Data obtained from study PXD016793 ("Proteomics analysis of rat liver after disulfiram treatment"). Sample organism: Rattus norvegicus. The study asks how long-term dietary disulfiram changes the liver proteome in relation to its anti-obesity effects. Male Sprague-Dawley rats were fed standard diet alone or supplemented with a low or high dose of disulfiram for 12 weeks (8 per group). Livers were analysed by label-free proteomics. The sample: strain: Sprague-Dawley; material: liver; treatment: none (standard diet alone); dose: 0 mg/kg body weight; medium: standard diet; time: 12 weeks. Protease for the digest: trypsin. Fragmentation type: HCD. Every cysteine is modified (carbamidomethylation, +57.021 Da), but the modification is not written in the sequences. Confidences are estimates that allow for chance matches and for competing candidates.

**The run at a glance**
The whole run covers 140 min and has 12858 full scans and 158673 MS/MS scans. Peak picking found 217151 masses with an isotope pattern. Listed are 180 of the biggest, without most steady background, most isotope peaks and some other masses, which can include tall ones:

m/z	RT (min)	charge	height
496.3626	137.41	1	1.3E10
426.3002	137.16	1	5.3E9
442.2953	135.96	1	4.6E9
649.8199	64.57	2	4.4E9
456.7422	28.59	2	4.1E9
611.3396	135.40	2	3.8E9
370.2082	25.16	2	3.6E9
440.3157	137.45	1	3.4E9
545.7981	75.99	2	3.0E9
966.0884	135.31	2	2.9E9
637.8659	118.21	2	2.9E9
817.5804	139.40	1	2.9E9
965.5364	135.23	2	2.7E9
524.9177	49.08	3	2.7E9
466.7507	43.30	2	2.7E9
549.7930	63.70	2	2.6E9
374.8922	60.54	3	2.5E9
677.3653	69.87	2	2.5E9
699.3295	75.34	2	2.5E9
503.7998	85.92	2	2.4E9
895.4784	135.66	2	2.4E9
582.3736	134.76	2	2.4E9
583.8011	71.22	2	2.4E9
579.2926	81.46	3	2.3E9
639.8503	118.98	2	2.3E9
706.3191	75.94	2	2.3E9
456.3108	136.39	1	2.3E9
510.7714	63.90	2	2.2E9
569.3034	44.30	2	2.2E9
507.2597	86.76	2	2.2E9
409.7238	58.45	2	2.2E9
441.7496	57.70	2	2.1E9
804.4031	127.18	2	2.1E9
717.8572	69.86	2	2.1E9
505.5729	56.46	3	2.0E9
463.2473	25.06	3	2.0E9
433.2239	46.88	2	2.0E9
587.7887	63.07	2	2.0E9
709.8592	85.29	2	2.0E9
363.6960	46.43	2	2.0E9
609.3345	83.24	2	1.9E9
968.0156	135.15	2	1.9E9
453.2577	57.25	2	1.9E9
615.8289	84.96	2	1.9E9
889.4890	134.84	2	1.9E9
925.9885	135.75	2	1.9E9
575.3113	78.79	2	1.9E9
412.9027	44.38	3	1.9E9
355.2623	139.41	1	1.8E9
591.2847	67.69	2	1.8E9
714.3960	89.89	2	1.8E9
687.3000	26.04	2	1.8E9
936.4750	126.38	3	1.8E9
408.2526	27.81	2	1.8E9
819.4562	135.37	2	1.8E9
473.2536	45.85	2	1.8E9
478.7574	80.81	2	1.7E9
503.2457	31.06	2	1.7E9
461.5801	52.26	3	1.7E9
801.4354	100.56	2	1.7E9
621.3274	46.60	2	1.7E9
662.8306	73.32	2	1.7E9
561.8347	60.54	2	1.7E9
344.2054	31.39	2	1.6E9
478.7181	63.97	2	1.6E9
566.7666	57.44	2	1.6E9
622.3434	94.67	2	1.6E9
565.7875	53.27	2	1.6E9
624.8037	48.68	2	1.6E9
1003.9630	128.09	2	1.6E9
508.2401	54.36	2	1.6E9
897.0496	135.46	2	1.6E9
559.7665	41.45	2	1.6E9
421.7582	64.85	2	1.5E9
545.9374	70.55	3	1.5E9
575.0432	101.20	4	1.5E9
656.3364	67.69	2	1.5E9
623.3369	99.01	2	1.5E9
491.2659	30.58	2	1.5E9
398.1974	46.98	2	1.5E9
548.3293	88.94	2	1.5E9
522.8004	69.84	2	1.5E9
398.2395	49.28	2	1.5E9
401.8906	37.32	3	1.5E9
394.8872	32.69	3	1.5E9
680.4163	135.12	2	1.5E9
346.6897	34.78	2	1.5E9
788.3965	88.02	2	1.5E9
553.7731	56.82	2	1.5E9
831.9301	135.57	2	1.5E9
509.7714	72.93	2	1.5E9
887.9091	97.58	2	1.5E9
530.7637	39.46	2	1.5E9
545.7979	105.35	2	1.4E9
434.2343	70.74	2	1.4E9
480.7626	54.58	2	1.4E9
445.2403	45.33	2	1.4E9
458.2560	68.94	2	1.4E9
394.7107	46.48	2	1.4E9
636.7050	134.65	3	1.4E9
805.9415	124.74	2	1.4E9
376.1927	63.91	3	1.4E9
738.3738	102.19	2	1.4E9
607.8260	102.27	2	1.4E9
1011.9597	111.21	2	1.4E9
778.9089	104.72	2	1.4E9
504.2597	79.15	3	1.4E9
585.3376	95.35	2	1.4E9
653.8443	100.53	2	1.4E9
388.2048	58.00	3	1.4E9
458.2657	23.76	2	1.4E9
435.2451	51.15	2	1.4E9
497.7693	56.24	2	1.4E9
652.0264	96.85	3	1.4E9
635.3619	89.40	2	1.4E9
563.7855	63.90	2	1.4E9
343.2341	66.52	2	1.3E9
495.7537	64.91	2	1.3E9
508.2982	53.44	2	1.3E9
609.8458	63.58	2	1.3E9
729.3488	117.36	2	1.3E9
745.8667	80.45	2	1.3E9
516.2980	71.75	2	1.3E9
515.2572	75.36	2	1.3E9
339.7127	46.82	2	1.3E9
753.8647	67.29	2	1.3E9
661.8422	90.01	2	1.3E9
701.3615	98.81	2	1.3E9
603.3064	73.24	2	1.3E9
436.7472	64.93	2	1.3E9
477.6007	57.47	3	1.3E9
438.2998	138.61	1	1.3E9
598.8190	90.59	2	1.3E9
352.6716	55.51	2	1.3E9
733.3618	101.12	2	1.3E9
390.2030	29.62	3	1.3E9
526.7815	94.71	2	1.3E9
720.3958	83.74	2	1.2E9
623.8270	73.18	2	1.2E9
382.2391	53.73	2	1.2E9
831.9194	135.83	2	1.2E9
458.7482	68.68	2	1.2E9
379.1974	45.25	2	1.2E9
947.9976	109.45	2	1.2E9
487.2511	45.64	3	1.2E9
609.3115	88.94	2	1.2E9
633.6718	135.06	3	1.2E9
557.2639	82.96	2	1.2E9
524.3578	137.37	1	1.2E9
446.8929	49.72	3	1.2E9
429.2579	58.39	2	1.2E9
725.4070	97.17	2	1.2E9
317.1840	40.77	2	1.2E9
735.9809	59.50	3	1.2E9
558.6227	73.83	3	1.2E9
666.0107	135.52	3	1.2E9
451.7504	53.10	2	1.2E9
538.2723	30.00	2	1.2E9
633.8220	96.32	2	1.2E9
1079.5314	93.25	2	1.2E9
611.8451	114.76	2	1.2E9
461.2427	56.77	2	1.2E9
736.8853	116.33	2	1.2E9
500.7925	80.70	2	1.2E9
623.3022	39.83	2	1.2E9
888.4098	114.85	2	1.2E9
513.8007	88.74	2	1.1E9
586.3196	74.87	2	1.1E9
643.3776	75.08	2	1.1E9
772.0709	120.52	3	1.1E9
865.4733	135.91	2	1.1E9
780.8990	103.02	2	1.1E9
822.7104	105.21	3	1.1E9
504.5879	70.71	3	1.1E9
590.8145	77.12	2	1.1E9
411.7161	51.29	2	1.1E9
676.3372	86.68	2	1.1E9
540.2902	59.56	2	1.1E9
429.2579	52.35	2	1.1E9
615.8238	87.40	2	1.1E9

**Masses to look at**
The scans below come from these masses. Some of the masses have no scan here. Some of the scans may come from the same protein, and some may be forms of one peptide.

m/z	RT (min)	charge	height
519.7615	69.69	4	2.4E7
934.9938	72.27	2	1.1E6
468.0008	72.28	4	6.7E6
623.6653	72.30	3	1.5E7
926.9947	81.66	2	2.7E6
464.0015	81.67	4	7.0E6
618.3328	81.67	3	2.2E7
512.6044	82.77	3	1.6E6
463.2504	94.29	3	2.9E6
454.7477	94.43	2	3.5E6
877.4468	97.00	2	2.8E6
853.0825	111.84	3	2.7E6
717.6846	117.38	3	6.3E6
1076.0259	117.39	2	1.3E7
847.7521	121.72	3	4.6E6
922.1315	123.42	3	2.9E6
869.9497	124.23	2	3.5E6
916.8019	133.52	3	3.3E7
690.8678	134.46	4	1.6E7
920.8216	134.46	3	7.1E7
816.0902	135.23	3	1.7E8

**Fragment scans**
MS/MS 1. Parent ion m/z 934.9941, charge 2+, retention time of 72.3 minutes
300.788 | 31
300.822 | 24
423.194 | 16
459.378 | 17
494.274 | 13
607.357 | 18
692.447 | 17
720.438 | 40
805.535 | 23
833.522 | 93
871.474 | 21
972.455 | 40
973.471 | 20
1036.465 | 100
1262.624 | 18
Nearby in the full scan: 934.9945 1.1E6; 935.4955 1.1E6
Sequence: LKDHLLIPVSNSEM[+15.9949]EK (90%)
From: N(G),N(G)-dimethylarginine dimethylaminohydrolase 1 (Ddah1, O08557)
Explained peaks: {"y_3+": 423.194, "b_4+": 494.274, "b_5+": 607.357, "a_6+": 692.447, "b_6+": 720.438, "a_7+": 805.535, "b_7+": 833.522, "y_9+": 1036.465, "y_11+": 1262.624}

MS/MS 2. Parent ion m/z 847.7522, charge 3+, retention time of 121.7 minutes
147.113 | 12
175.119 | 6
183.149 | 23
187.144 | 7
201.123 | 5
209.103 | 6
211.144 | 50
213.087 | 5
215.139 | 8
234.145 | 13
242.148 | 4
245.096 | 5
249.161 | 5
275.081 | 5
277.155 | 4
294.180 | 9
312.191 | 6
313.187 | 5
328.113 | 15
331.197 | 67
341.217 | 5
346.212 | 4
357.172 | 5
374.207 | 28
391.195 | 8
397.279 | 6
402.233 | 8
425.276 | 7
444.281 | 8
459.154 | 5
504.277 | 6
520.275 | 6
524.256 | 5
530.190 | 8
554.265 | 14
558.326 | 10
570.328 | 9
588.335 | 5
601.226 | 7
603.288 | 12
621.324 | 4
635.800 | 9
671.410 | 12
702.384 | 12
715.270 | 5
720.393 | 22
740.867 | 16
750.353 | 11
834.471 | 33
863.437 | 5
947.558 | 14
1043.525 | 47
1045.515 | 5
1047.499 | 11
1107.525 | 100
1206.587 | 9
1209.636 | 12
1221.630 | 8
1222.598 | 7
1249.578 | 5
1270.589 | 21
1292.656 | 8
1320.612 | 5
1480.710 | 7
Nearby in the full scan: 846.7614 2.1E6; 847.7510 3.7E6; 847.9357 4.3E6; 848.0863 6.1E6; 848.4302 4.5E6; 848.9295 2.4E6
Sequence: YDKLTVPDDMAANCIYLNIPSK (99%)
From: N(G),N(G)-dimethylarginine dimethylaminohydrolase 1 (Ddah1, O08557)
Explained peaks: {"y_1+": 147.113, "y_2+": 234.145, "y_3-H2O+": 313.187, "internal PDD": 328.113, "y_3+": 331.197, "internal LNI": 341.217, "internal YLN": 391.195, "y_4+": 444.281, "internal PDDM": 459.154, "b_4+": 520.275, "b_9++": 524.256, "internal PDDMA": 530.190, "y_5+": 558.326, "internal PDDMAA": 601.226, "b_5+": 621.324, "y_6+": 671.410, "b_6-H2O+": 702.384, "b_6+": 720.393, "y_7+": 834.471, "y_8+": 947.558, "b_9+": 1047.499, "y_10+": 1221.630, "b_11+": 1249.578, "y_11+": 1292.656, "b_12+": 1320.612}
Another precursor seems to contribute: LTPLYPM[+15.9949]LFGGGQER [z=2] - y_1+ 175.119, b_2+ 215.139, b_3+ 312.191, b_4+ 425.276, b_5+ 588.335, y_6+ 603.288, y_7+ 750.353, y_8+ 863.437, y_10+ 1107.525, y_11+ 1270.589

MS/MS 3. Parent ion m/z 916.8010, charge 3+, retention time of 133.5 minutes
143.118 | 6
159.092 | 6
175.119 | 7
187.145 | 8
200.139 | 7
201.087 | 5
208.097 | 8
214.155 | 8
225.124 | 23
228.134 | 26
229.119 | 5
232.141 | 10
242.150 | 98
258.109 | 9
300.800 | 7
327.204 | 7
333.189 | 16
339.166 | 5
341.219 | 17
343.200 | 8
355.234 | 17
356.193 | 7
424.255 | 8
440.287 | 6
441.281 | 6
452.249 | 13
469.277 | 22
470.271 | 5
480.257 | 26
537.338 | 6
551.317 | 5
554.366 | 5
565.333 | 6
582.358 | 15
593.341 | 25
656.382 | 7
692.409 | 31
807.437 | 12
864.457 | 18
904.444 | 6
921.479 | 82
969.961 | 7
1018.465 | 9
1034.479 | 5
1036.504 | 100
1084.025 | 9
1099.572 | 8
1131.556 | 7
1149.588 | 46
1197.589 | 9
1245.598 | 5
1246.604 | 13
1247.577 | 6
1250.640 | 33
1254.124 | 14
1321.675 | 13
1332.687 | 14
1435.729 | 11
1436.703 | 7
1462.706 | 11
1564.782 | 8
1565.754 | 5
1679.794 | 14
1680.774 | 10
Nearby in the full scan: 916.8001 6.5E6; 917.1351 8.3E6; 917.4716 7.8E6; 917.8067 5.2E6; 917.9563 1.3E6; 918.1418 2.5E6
Sequence: LQLNIVEMKDENATLDGGDVLFTGR (99%)
From: N(G),N(G)-dimethylarginine dimethylaminohydrolase 1 (Ddah1, O08557)
Explained peaks: {"y_1+": 175.119, "internal LN-CO": 200.139, "a_2+": 214.155, "b_2-NH3+": 225.124, "internal LN": 228.134, "internal VE": 229.119, "y_2+": 232.141, "b_2+": 242.150, "internal NIV": 327.204, "y_3+": 333.189, "internal LNI": 341.219, "b_3+": 355.234, "internal QLN": 356.193, "internal LNIV": 440.287, "a_4+": 441.281, "b_4-NH3+": 452.249, "b_4+": 469.277, "y_4+": 480.257, "a_5+": 554.366, "b_5-NH3+": 565.333, "b_5+": 582.358, "y_5+": 593.341, "y_6+": 692.409, "y_7+": 807.437, "y_8+": 864.457, "y_17++": 904.444, "y_9+": 921.479, "y_18++": 969.961, "y_19++": 1034.479, "y_10+": 1036.504, "y_20++": 1084.025, "y_21-H2O++": 1131.556, "y_11+": 1149.588, "y_22++": 1197.589, "y_12+": 1250.640, "y_23++": 1254.124, "y_13+": 1321.675, "y_14+": 1435.729, "y_16+": 1679.794}

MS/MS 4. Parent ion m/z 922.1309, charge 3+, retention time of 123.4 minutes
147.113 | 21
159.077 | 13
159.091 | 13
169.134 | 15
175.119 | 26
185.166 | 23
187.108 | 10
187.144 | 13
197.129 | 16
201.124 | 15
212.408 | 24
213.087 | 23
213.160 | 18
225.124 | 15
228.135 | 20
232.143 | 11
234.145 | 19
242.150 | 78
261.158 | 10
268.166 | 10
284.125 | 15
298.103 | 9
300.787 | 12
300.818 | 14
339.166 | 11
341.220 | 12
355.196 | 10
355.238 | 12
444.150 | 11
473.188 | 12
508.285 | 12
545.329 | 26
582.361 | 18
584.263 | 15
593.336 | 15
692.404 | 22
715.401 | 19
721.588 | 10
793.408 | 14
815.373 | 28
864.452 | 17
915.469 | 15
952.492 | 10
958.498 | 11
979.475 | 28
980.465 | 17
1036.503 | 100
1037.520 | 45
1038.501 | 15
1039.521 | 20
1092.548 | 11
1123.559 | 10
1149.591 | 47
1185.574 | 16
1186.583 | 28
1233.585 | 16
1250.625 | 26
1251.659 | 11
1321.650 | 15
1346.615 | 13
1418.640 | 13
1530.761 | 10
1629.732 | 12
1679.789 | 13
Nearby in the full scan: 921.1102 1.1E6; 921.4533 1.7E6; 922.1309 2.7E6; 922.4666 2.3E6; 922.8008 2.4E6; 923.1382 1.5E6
Relative to scan 3, this peptide measures about 15.99 Da heavier. Recurring here: scan 3's y_5+, y_6+, y_8+, y_10+, y_11+, y_12+, y_13+ and y_16+.
Sequence: LQLNIVEM[+15.9949]KDENATLDGGDVLFTGR (98%)
From: N(G),N(G)-dimethylarginine dimethylaminohydrolase 1 (Ddah1, O08557)
Explained peaks: {"y_1+": 175.119, "b_2-NH3+": 225.124, "y_2+": 232.143, "b_2+": 242.150, "internal LNI": 341.220, "b_3+": 355.238, "b_5+": 582.361, "y_5+": 593.336, "y_6+": 692.404, "y_8+": 864.452, "b_18++": 979.475, "y_10+": 1036.503, "y_11+": 1149.591, "y_12+": 1250.625, "y_13+": 1321.650, "y_16+": 1679.789}

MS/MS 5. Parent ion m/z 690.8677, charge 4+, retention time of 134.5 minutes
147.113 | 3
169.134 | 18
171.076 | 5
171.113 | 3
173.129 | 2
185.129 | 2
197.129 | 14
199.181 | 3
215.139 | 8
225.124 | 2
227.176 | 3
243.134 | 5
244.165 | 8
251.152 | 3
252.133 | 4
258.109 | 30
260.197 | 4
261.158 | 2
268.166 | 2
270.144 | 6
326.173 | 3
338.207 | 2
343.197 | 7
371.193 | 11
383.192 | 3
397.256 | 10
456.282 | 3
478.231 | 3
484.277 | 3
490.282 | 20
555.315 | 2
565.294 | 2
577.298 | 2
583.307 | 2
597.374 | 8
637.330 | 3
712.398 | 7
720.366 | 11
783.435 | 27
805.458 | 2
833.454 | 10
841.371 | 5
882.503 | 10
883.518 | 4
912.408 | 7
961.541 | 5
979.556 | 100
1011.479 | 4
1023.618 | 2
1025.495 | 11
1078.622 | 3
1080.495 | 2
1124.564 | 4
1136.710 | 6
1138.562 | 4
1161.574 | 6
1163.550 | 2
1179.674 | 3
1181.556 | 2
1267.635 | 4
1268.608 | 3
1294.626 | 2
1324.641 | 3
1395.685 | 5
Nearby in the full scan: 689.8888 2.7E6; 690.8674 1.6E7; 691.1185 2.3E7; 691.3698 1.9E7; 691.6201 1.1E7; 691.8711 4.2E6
Sequence: GAEILADTFKDYAVSTVPVADSLHLK (99%)
From: N(G),N(G)-dimethylarginine dimethylaminohydrolase 1 (Ddah1, O08557)
Explained peaks: {"y_1+": 147.113, "internal VP-CO": 169.134, "internal AV": 171.113, "internal LA": 185.129, "internal VP": 197.129, "internal IL-CO": 199.181, "internal EI-CO": 215.139, "internal EI-H2O": 225.124, "internal IL": 227.176, "internal EI": 243.134, "internal LH": 251.152, "b_3+": 258.109, "y_2+": 260.197, "internal PVA": 268.166, "a_4+": 343.197, "b_4+": 371.193, "internal PVAD": 383.192, "y_3+": 397.256, "a_5+": 456.282, "internal KDYA": 478.231, "b_5+": 484.277, "y_9++": 490.282, "b_6+": 555.315, "internal PVADSL": 583.307, "y_5+": 597.374, "y_6+": 712.398, "y_7+": 783.435, "y_8+": 882.503, "y_9-H2O+": 961.541, "y_9+": 979.556, "y_10+": 1078.622, "b_11+": 1161.574, "y_11+": 1179.674, "b_12+": 1324.641, "b_13+": 1395.685}

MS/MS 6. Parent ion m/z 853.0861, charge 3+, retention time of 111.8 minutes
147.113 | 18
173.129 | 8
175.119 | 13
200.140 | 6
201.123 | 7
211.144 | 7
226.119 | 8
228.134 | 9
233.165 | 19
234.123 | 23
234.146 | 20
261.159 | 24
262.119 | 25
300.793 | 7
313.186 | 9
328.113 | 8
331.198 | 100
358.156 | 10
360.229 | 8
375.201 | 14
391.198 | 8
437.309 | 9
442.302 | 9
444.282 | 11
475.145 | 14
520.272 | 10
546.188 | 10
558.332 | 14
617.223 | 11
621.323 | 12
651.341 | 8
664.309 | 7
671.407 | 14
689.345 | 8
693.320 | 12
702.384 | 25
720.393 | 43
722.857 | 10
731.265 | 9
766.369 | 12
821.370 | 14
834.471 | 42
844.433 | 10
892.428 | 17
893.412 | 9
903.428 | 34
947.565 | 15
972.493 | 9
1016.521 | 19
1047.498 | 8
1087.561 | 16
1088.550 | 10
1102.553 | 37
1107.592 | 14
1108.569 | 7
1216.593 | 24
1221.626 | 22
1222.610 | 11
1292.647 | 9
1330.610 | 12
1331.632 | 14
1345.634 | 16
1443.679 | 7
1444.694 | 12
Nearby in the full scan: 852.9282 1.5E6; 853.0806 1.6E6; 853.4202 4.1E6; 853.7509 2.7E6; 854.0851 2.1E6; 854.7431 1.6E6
Against scan 2, this peptide measures about 16.00 Da heavier. Recurring here: that scan's y_2+, y_3+, y_4+, y_5+, y_6+, y_7+, y_8+ and y_10+.
Sequence: YDKLTVPDDM[+15.9949]AANCIYLNIPSK (99%)
From: N(G),N(G)-dimethylarginine dimethylaminohydrolase 1 (Ddah1, O08557)
Explained peaks: {"y_1+": 147.113, "y_2+": 234.146, "y_3-H2O+": 313.186, "internal PDD": 328.113, "y_3+": 331.198, "internal YLN": 391.198, "internal KLTV": 442.302, "y_4+": 444.282, "b_4+": 520.272, "internal PDDM[+15.9949]A": 546.188, "y_5+": 558.332, "internal PDDM[+15.9949]AA": 617.223, "b_5+": 621.323, "y_6+": 671.407, "b_6-H2O+": 702.384, "b_6+": 720.393, "y_7+": 834.471, "y_8+": 947.565, "b_9+": 1047.498, "y_9+": 1107.592, "y_10+": 1221.626}
Another precursor seems to contribute: LFVEEAIHDEFVTR [z=2] - y_1+ 175.119, b_2+ 261.159, b_3+ 360.229, b_6+ 689.345, y_6+ 766.369, y_7+ 903.428, y_8+ 1016.521, y_10+ 1216.593, y_11+ 1345.634

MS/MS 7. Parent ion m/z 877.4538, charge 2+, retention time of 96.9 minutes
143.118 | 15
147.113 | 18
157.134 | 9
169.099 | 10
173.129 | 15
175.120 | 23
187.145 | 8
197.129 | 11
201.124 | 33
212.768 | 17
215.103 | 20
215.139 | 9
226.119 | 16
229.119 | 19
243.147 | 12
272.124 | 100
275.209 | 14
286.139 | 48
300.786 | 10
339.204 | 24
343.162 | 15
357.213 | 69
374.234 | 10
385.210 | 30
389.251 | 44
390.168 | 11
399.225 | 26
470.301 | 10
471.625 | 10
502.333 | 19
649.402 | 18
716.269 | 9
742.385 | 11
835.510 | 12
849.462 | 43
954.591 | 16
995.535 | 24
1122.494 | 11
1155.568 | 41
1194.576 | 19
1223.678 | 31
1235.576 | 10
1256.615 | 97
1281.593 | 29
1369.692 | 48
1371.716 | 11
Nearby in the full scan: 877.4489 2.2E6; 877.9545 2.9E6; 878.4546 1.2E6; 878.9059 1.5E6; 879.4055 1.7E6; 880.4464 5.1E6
Sequence: VDGLLTCCSVFINKK (99%)
From: N(G),N(G)-dimethylarginine dimethylaminohydrolase 1 (Ddah1, O08557)
Explained peaks: {"y_1+": 147.113, "internal LT-CO": 187.145, "internal LT-H2O": 197.129, "b_2+": 215.103, "internal LT": 215.139, "internal NK": 243.147, "b_3+": 272.124, "y_2+": 275.209, "internal DGL": 286.139, "a_4+": 357.213, "b_4+": 385.210, "y_3+": 389.251, "internal DGLL": 399.225, "y_4+": 502.333, "y_5+": 649.402, "y_7+": 835.510, "y_8+": 995.535, "y_9+": 1155.568, "y_10+": 1256.615, "y_11+": 1369.692}

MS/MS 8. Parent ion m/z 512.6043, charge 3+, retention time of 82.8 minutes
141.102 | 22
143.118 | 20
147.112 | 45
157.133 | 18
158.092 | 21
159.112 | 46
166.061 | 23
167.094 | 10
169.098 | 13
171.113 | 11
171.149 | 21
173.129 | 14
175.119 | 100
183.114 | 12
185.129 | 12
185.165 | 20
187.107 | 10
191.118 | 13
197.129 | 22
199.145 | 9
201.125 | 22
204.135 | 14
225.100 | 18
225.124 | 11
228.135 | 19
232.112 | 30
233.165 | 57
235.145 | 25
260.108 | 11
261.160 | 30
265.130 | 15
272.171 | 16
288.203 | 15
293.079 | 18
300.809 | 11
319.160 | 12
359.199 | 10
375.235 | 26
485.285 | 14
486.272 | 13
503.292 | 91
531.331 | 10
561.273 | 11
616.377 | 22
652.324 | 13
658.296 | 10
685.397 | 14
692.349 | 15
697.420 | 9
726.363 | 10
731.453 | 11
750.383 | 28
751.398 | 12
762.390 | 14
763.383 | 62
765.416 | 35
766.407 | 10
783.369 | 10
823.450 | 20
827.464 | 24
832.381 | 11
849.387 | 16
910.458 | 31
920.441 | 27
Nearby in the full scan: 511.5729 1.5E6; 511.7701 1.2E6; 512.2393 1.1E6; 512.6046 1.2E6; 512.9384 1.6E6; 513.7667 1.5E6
Sequence: YVSHFTNALQSIR (99%)
From: Conserved oligomeric Golgi complex subunit 7 (Cog7, Q3T1G7)
Explained peaks: {"y_1-NH3+": 158.092, "y_1+": 175.119, "a_2+": 235.145, "y_2+": 288.203, "y_3+": 375.235, "y_4-H2O+": 485.285, "y_4-NH3+": 486.272, "y_4+": 503.292, "y_5+": 616.377, "b_7+": 849.387}

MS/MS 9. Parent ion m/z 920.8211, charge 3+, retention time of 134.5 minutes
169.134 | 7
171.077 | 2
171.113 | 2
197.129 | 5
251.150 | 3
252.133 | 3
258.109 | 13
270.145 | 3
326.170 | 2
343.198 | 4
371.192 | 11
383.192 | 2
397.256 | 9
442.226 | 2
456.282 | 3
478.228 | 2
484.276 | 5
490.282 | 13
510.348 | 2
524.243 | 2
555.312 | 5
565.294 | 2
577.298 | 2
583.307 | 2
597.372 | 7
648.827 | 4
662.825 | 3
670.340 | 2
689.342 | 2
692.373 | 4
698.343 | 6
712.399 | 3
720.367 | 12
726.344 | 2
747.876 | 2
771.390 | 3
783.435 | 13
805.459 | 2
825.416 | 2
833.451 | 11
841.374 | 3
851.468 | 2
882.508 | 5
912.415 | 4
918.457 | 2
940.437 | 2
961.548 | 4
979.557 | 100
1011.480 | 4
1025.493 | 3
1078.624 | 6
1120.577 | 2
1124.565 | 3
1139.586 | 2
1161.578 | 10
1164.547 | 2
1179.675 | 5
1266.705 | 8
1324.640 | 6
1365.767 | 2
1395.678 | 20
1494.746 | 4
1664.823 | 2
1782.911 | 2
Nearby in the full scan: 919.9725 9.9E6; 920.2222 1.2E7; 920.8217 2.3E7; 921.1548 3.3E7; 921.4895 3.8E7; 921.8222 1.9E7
The same neutral mass as scan 5, in a different charge state and at about the same time. Shared peaks include scan 5's y_5+, y_6+, y_7+, y_8+, y_9+, y_9++, y_10+ and y_11+.
Sequence: GAEILADTFKDYAVSTVPVADSLHLK (99%)
From: N(G),N(G)-dimethylarginine dimethylaminohydrolase 1 (Ddah1, O08557)
Explained peaks: {"internal VP-CO": 169.134, "internal AV": 171.113, "internal VP": 197.129, "internal LH": 251.150, "b_3+": 258.109, "a_4+": 343.198, "b_4+": 371.192, "internal PVAD": 383.192, "y_3+": 397.256, "a_5+": 456.282, "internal KDYA": 478.228, "b_5+": 484.276, "y_9++": 490.282, "b_6+": 555.312, "internal PVADSL": 583.307, "y_5+": 597.372, "b_12++": 662.825, "b_7+": 670.340, "b_13-H2O++": 689.342, "b_13++": 698.343, "y_6+": 712.399, "b_14++": 747.876, "b_8+": 771.390, "y_7+": 783.435, "y_8+": 882.508, "b_9+": 918.457, "y_9-H2O+": 961.548, "y_9+": 979.557, "y_10+": 1078.624, "b_11+": 1161.578, "y_11+": 1179.675, "y_12+": 1266.705, "b_12+": 1324.640, "y_13+": 1365.767, "b_13+": 1395.678, "b_14+": 1494.746, "b_16-H2O+": 1664.823}

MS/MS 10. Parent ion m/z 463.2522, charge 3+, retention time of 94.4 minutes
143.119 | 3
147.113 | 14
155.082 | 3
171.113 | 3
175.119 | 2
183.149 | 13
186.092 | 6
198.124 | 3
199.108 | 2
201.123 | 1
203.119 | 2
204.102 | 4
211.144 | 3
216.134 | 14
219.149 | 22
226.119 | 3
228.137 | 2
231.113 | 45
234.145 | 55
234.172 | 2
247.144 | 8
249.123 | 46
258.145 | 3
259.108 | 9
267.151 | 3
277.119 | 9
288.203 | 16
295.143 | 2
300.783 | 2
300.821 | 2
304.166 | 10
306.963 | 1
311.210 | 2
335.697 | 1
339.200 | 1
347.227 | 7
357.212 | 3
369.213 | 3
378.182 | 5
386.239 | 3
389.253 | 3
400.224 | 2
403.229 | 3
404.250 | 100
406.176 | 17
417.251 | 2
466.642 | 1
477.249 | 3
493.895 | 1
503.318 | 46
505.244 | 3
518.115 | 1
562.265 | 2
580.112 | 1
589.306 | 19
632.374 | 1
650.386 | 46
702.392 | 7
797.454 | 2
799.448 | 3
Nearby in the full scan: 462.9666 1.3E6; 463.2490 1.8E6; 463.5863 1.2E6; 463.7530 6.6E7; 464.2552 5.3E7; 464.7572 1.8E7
Sequence: FTGREFFVGLSK (99%)
From: N(G),N(G)-dimethylarginine dimethylaminohydrolase 1 (Ddah1, O08557) (or a close relative)
Explained peaks: {"internal GL-CO": 143.119, "y_1+": 147.113, "internal GL": 171.113, "internal LS": 201.123, "y_2-H2O+": 216.134, "internal FV-CO": 219.149, "b_2-H2O+": 231.113, "y_2+": 234.145, "internal FV": 247.144, "b_2+": 249.123, "internal GLS": 258.145, "internal EF-H2O": 259.108, "internal FF-CO": 267.151, "internal EF": 277.119, "internal FF": 295.143, "internal FVG": 304.166, "y_3+": 347.227, "internal VGLS": 357.212, "y_4-H2O+": 386.239, "y_4+": 404.250, "internal FVGL": 417.251, "y_5+": 503.318, "y_6-H2O+": 632.374, "y_6+": 650.386, "y_7+": 797.454}

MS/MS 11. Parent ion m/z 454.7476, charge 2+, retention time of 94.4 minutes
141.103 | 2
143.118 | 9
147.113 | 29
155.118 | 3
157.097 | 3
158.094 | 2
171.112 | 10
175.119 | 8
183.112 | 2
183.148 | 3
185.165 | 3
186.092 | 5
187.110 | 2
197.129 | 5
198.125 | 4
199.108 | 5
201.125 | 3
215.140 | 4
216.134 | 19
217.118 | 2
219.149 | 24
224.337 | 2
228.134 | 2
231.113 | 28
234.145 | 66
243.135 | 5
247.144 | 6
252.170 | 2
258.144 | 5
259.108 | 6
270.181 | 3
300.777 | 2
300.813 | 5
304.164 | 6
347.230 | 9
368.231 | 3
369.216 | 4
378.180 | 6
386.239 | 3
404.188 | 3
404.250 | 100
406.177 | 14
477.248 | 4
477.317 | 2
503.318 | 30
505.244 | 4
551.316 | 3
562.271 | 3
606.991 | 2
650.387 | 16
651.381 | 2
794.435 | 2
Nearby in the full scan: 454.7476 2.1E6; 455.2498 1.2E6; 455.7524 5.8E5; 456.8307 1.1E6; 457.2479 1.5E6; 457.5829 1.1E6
Compared with scan 10, this peptide measures about 479.25 Da lighter. The peaks in common include that scan's y_1+, y_2+, y_3+, y_4+, y_5+ and y_6+.
Sequence: [-18.0106]-EFFVGLSK (75%)
From: N(G),N(G)-dimethylarginine dimethylaminohydrolase 1 (Ddah1, O08557) (or a close relative), if the peptide is right
Explained peaks: {"internal GL-CO": 143.118, "y_1+": 147.113, "internal VG": 157.097, "internal GL": 171.112, "internal LS-H2O": 183.112, "internal LS": 201.125, "y_2-H2O+": 216.134, "y_2-NH3+": 217.118, "internal FV-CO": 219.149, "a_2+": 231.113, "y_2+": 234.145, "internal FV": 247.144, "internal GLS": 258.144, "b_2+": 259.108, "internal VGL": 270.181, "internal FVG": 304.164, "y_3+": 347.230, "a_3+": 378.180, "y_4-H2O+": 386.239, "y_4+": 404.250, "b_3+": 406.177, "a_4+": 477.248, "y_5+": 503.318, "b_4+": 505.244, "b_5+": 562.271, "y_6+": 650.387}

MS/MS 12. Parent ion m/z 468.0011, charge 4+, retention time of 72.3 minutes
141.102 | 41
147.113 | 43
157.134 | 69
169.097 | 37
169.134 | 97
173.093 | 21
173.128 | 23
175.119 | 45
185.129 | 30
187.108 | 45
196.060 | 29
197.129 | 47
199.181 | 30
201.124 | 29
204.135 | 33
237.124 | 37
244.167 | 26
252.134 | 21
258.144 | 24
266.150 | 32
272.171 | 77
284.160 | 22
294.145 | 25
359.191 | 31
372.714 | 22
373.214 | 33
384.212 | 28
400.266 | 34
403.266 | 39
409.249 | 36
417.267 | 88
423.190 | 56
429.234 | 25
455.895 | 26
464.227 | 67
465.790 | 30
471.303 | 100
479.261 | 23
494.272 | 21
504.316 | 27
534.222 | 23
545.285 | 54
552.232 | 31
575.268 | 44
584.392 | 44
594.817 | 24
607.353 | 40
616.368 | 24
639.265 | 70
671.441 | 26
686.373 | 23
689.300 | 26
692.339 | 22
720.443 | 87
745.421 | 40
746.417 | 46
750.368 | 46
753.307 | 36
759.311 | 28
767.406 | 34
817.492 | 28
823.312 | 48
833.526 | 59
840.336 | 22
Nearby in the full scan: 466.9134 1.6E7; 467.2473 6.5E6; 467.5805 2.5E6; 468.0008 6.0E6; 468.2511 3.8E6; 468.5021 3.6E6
Same neutral mass as scan 1, at another charge and at about the same time. Recurring here: scan 1's b_4+, b_5+, b_6+, b_7+ and y_3+.
Sequence: LKDHLLIPVSNSEM[+15.9949]EK (99%)
From: N(G),N(G)-dimethylarginine dimethylaminohydrolase 1 (Ddah1, O08557)
Explained peaks: {"y_1+": 147.113, "y_2-H2O+": 258.144, "internal PVS-H2O": 266.150, "internal PVS": 284.160, "y_3-CH4SO+": 359.191, "b_7++": 417.267, "y_3+": 423.190, "b_8++": 465.790, "internal DHLL": 479.261, "b_4+": 494.272, "y_4-H2O+": 534.222, "y_4+": 552.232, "y_10++": 575.268, "b_5+": 607.353, "y_5+": 639.265, "b_6+": 720.443, "y_6+": 753.307, "y_7-NH3+": 823.312, "b_7+": 833.526, "y_7+": 840.336}

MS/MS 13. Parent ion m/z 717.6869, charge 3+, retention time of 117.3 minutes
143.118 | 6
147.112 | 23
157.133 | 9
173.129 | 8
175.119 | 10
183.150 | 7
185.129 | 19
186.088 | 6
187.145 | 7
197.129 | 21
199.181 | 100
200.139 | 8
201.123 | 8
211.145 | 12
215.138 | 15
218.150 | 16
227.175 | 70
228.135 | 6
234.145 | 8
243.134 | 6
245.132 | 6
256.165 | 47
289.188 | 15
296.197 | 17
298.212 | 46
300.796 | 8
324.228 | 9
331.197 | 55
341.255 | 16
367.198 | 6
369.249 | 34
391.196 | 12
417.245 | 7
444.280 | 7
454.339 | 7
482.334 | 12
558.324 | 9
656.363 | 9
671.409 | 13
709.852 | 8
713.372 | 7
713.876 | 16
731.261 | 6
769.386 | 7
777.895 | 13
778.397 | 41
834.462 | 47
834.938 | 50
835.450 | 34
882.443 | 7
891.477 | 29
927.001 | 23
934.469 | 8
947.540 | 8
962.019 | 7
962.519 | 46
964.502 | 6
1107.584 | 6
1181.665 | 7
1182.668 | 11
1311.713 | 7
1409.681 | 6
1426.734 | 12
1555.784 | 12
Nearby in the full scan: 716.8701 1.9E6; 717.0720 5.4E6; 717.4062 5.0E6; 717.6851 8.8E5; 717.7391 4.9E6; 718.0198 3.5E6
Compared with scan 6, this peptide measures about 406.20 Da lighter. Shared peaks include scan 6's y_1+, y_2+, y_3+, y_4+, y_5+, y_6+, y_7+ and y_9+.
Sequence: LTVPDDM[+15.9949]AANCIYLNIPSK (99%)
From: N(G),N(G)-dimethylarginine dimethylaminohydrolase 1 (Ddah1, O08557)
Explained peaks: {"y_1+": 147.112, "a_2+": 187.145, "b_2-H2O+": 197.129, "b_2+": 215.138, "y_2+": 234.145, "b_3-H2O+": 296.197, "y_3+": 331.197, "internal YLN": 391.196, "y_4+": 444.280, "y_5+": 558.324, "y_6+": 671.409, "y_7+": 834.462, "y_9+": 1107.584}
Another precursor seems to contribute: LLAALLEDEGGNGRPLLQAAK [z=3] - y_2+ 218.150, b_2+ 227.175, y_3+ 289.188, b_3+ 298.212, b_4+ 369.249, y_4+ 417.245, b_5+ 482.334, y_12+ 1181.665

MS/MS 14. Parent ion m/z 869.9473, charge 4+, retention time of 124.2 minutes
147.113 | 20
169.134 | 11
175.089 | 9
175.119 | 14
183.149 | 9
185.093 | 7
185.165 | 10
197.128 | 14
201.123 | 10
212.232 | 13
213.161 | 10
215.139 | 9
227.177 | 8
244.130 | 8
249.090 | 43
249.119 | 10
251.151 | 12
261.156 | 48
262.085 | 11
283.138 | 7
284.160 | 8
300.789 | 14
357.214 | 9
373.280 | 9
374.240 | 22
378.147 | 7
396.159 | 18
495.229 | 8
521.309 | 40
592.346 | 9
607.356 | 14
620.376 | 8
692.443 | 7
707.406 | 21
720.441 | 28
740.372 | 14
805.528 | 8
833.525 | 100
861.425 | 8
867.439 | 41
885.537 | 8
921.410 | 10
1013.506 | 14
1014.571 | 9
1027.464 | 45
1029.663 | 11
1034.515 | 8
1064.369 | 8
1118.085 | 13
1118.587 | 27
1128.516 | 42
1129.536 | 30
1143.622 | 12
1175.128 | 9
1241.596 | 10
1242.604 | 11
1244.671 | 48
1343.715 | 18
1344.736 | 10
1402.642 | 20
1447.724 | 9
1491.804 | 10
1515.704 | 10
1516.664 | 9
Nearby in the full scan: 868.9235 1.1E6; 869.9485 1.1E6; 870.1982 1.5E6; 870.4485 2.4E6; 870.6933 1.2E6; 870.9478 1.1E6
Sequence: LKDHLLIPVSNSEM[+15.9949]EKVDGLLTCCSVFINK isolated at M+1 (90%); or LKDHLLIPVSN[+0.9840]SEM[+15.9949]EKVDGLLTCCSVFINK (5%)
From: N(G),N(G)-dimethylarginine dimethylaminohydrolase 1 (Ddah1, O08557)
Explained peaks, taking the likeliest candidate: {"y_1+": 147.113, "internal PV-CO": 169.134, "internal PV": 197.128, "internal LT": 215.139, "internal LL": 227.177, "y_2-NH3+": 244.130, "internal HL": 251.151, "y_2+": 261.156, "internal TC": 262.085, "internal PVS": 284.160, "b_3+": 357.214, "y_3+": 374.240, "y_4+": 521.309, "b_5+": 607.356, "y_5+": 620.376, "a_6+": 692.443, "y_6+": 707.406, "b_6+": 720.441, "a_7+": 805.528, "b_7+": 833.525, "y_7+": 867.439, "y_8+": 1027.464, "b_20++": 1118.085, "b_20++ 13C": 1118.587, "y_9+": 1128.516, "y_10+": 1241.596, "y_10+ 13C": 1242.604}

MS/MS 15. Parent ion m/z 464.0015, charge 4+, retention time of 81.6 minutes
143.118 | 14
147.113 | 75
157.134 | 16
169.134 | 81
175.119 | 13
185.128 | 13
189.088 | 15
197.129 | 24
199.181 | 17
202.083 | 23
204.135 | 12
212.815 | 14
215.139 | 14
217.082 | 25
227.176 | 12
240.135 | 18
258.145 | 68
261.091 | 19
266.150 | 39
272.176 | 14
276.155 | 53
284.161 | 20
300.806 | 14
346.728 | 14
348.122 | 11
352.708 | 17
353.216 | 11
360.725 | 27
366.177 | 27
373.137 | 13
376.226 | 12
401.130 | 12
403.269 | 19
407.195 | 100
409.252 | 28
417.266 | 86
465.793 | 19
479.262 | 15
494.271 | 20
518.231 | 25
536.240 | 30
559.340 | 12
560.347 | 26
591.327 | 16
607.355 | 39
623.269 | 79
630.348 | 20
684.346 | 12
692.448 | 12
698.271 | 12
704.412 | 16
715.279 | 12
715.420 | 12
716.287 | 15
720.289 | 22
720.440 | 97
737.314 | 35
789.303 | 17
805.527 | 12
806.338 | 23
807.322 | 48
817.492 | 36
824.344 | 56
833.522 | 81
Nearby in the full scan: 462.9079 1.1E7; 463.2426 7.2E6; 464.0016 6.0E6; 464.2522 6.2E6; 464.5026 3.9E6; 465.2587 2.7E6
Compared with scan 1, this peptide measures about 16.00 Da lighter. Recurring here: that scan's b_4+, b_5+, b_6+ and b_7+. Shifted by that mass: scan 1's y_3+ to 407.195.
Sequence: LKDHLLIPVSNSEMEK (99%)
From: N(G),N(G)-dimethylarginine dimethylaminohydrolase 1 (Ddah1, O08557)
Explained peaks: {"y_1+": 147.113, "internal PV-CO": 169.134, "internal SE-CO": 189.088, "internal PV": 197.129, "internal LL-CO": 199.181, "internal SN": 202.083, "internal SE": 217.082, "internal LL": 227.176, "y_2-H2O+": 258.145, "internal EM": 261.091, "internal PVS-H2O": 266.150, "y_2+": 276.155, "internal PVS": 284.161, "internal SEM": 348.122, "b_6++": 360.725, "internal DHL": 366.177, "y_3+": 407.195, "b_7++": 417.266, "b_8++": 465.793, "internal DHLL": 479.262, "b_4+": 494.271, "y_4-H2O+": 518.231, "y_4+": 536.240, "b_5+": 607.355, "y_5+": 623.269, "a_6+": 692.448, "y_6-NH3+": 720.289, "b_6+": 720.440, "y_6+": 737.314, "a_7+": 805.527, "y_7-H2O+": 806.338, "y_7-NH3+": 807.322, "y_7+": 824.344, "b_7+": 833.522}

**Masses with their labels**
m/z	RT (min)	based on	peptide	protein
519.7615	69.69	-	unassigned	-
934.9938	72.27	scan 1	LKDHLLIPVSNSEM[+15.9949]EK	Ddah1
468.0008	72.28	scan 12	LKDHLLIPVSNSEM[+15.9949]EK	Ddah1
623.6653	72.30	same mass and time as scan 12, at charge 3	LKDHLLIPVSNSEM[+15.9949]EK	Ddah1
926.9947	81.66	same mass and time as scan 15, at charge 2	LKDHLLIPVSNSEMEK	Ddah1
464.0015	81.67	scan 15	LKDHLLIPVSNSEMEK	Ddah1
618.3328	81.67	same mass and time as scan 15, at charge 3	LKDHLLIPVSNSEMEK	Ddah1
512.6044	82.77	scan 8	YVSHFTNALQSIR	Cog7
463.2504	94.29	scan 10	FTGREFFVGLSK	Ddah1 (or a close relative)
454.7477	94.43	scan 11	[-18.0106]-EFFVGLSK (uncertain)	Ddah1 (or a close relative), if the peptide is right
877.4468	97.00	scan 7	VDGLLTCCSVFINKK	Ddah1
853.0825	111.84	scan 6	YDKLTVPDDM[+15.9949]AANCIYLNIPSK	Ddah1
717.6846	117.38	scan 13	LTVPDDM[+15.9949]AANCIYLNIPSK	Ddah1
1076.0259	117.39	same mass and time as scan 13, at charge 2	LTVPDDM[+15.9949]AANCIYLNIPSK	Ddah1
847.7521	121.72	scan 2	YDKLTVPDDMAANCIYLNIPSK	Ddah1
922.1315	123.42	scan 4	LQLNIVEM[+15.9949]KDENATLDGGDVLFTGR	Ddah1
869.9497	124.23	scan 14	LKDHLLIPVSNSEM[+15.9949]EKVDGLLTCCSVFINK isolated at M+1	Ddah1
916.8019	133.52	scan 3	LQLNIVEMKDENATLDGGDVLFTGR	Ddah1
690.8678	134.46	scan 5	GAEILADTFKDYAVSTVPVADSLHLK	Ddah1
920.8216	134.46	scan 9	GAEILADTFKDYAVSTVPVADSLHLK	Ddah1
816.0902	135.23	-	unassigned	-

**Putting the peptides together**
- Scans 1, 2, 3, 4, 5, 6, 7, 9, 10, 12, 13, 14 and 15: 8 peptides of N(G),N(G)-dimethylarginine dimethylaminohydrolase 1 (Ddah1, O08557). These scans cover residues 112-144, 150-175, 209-230 and 252-282 of its 285 residues. 1 of the peptides could also come from a close relative. Scan 11 may belong here too.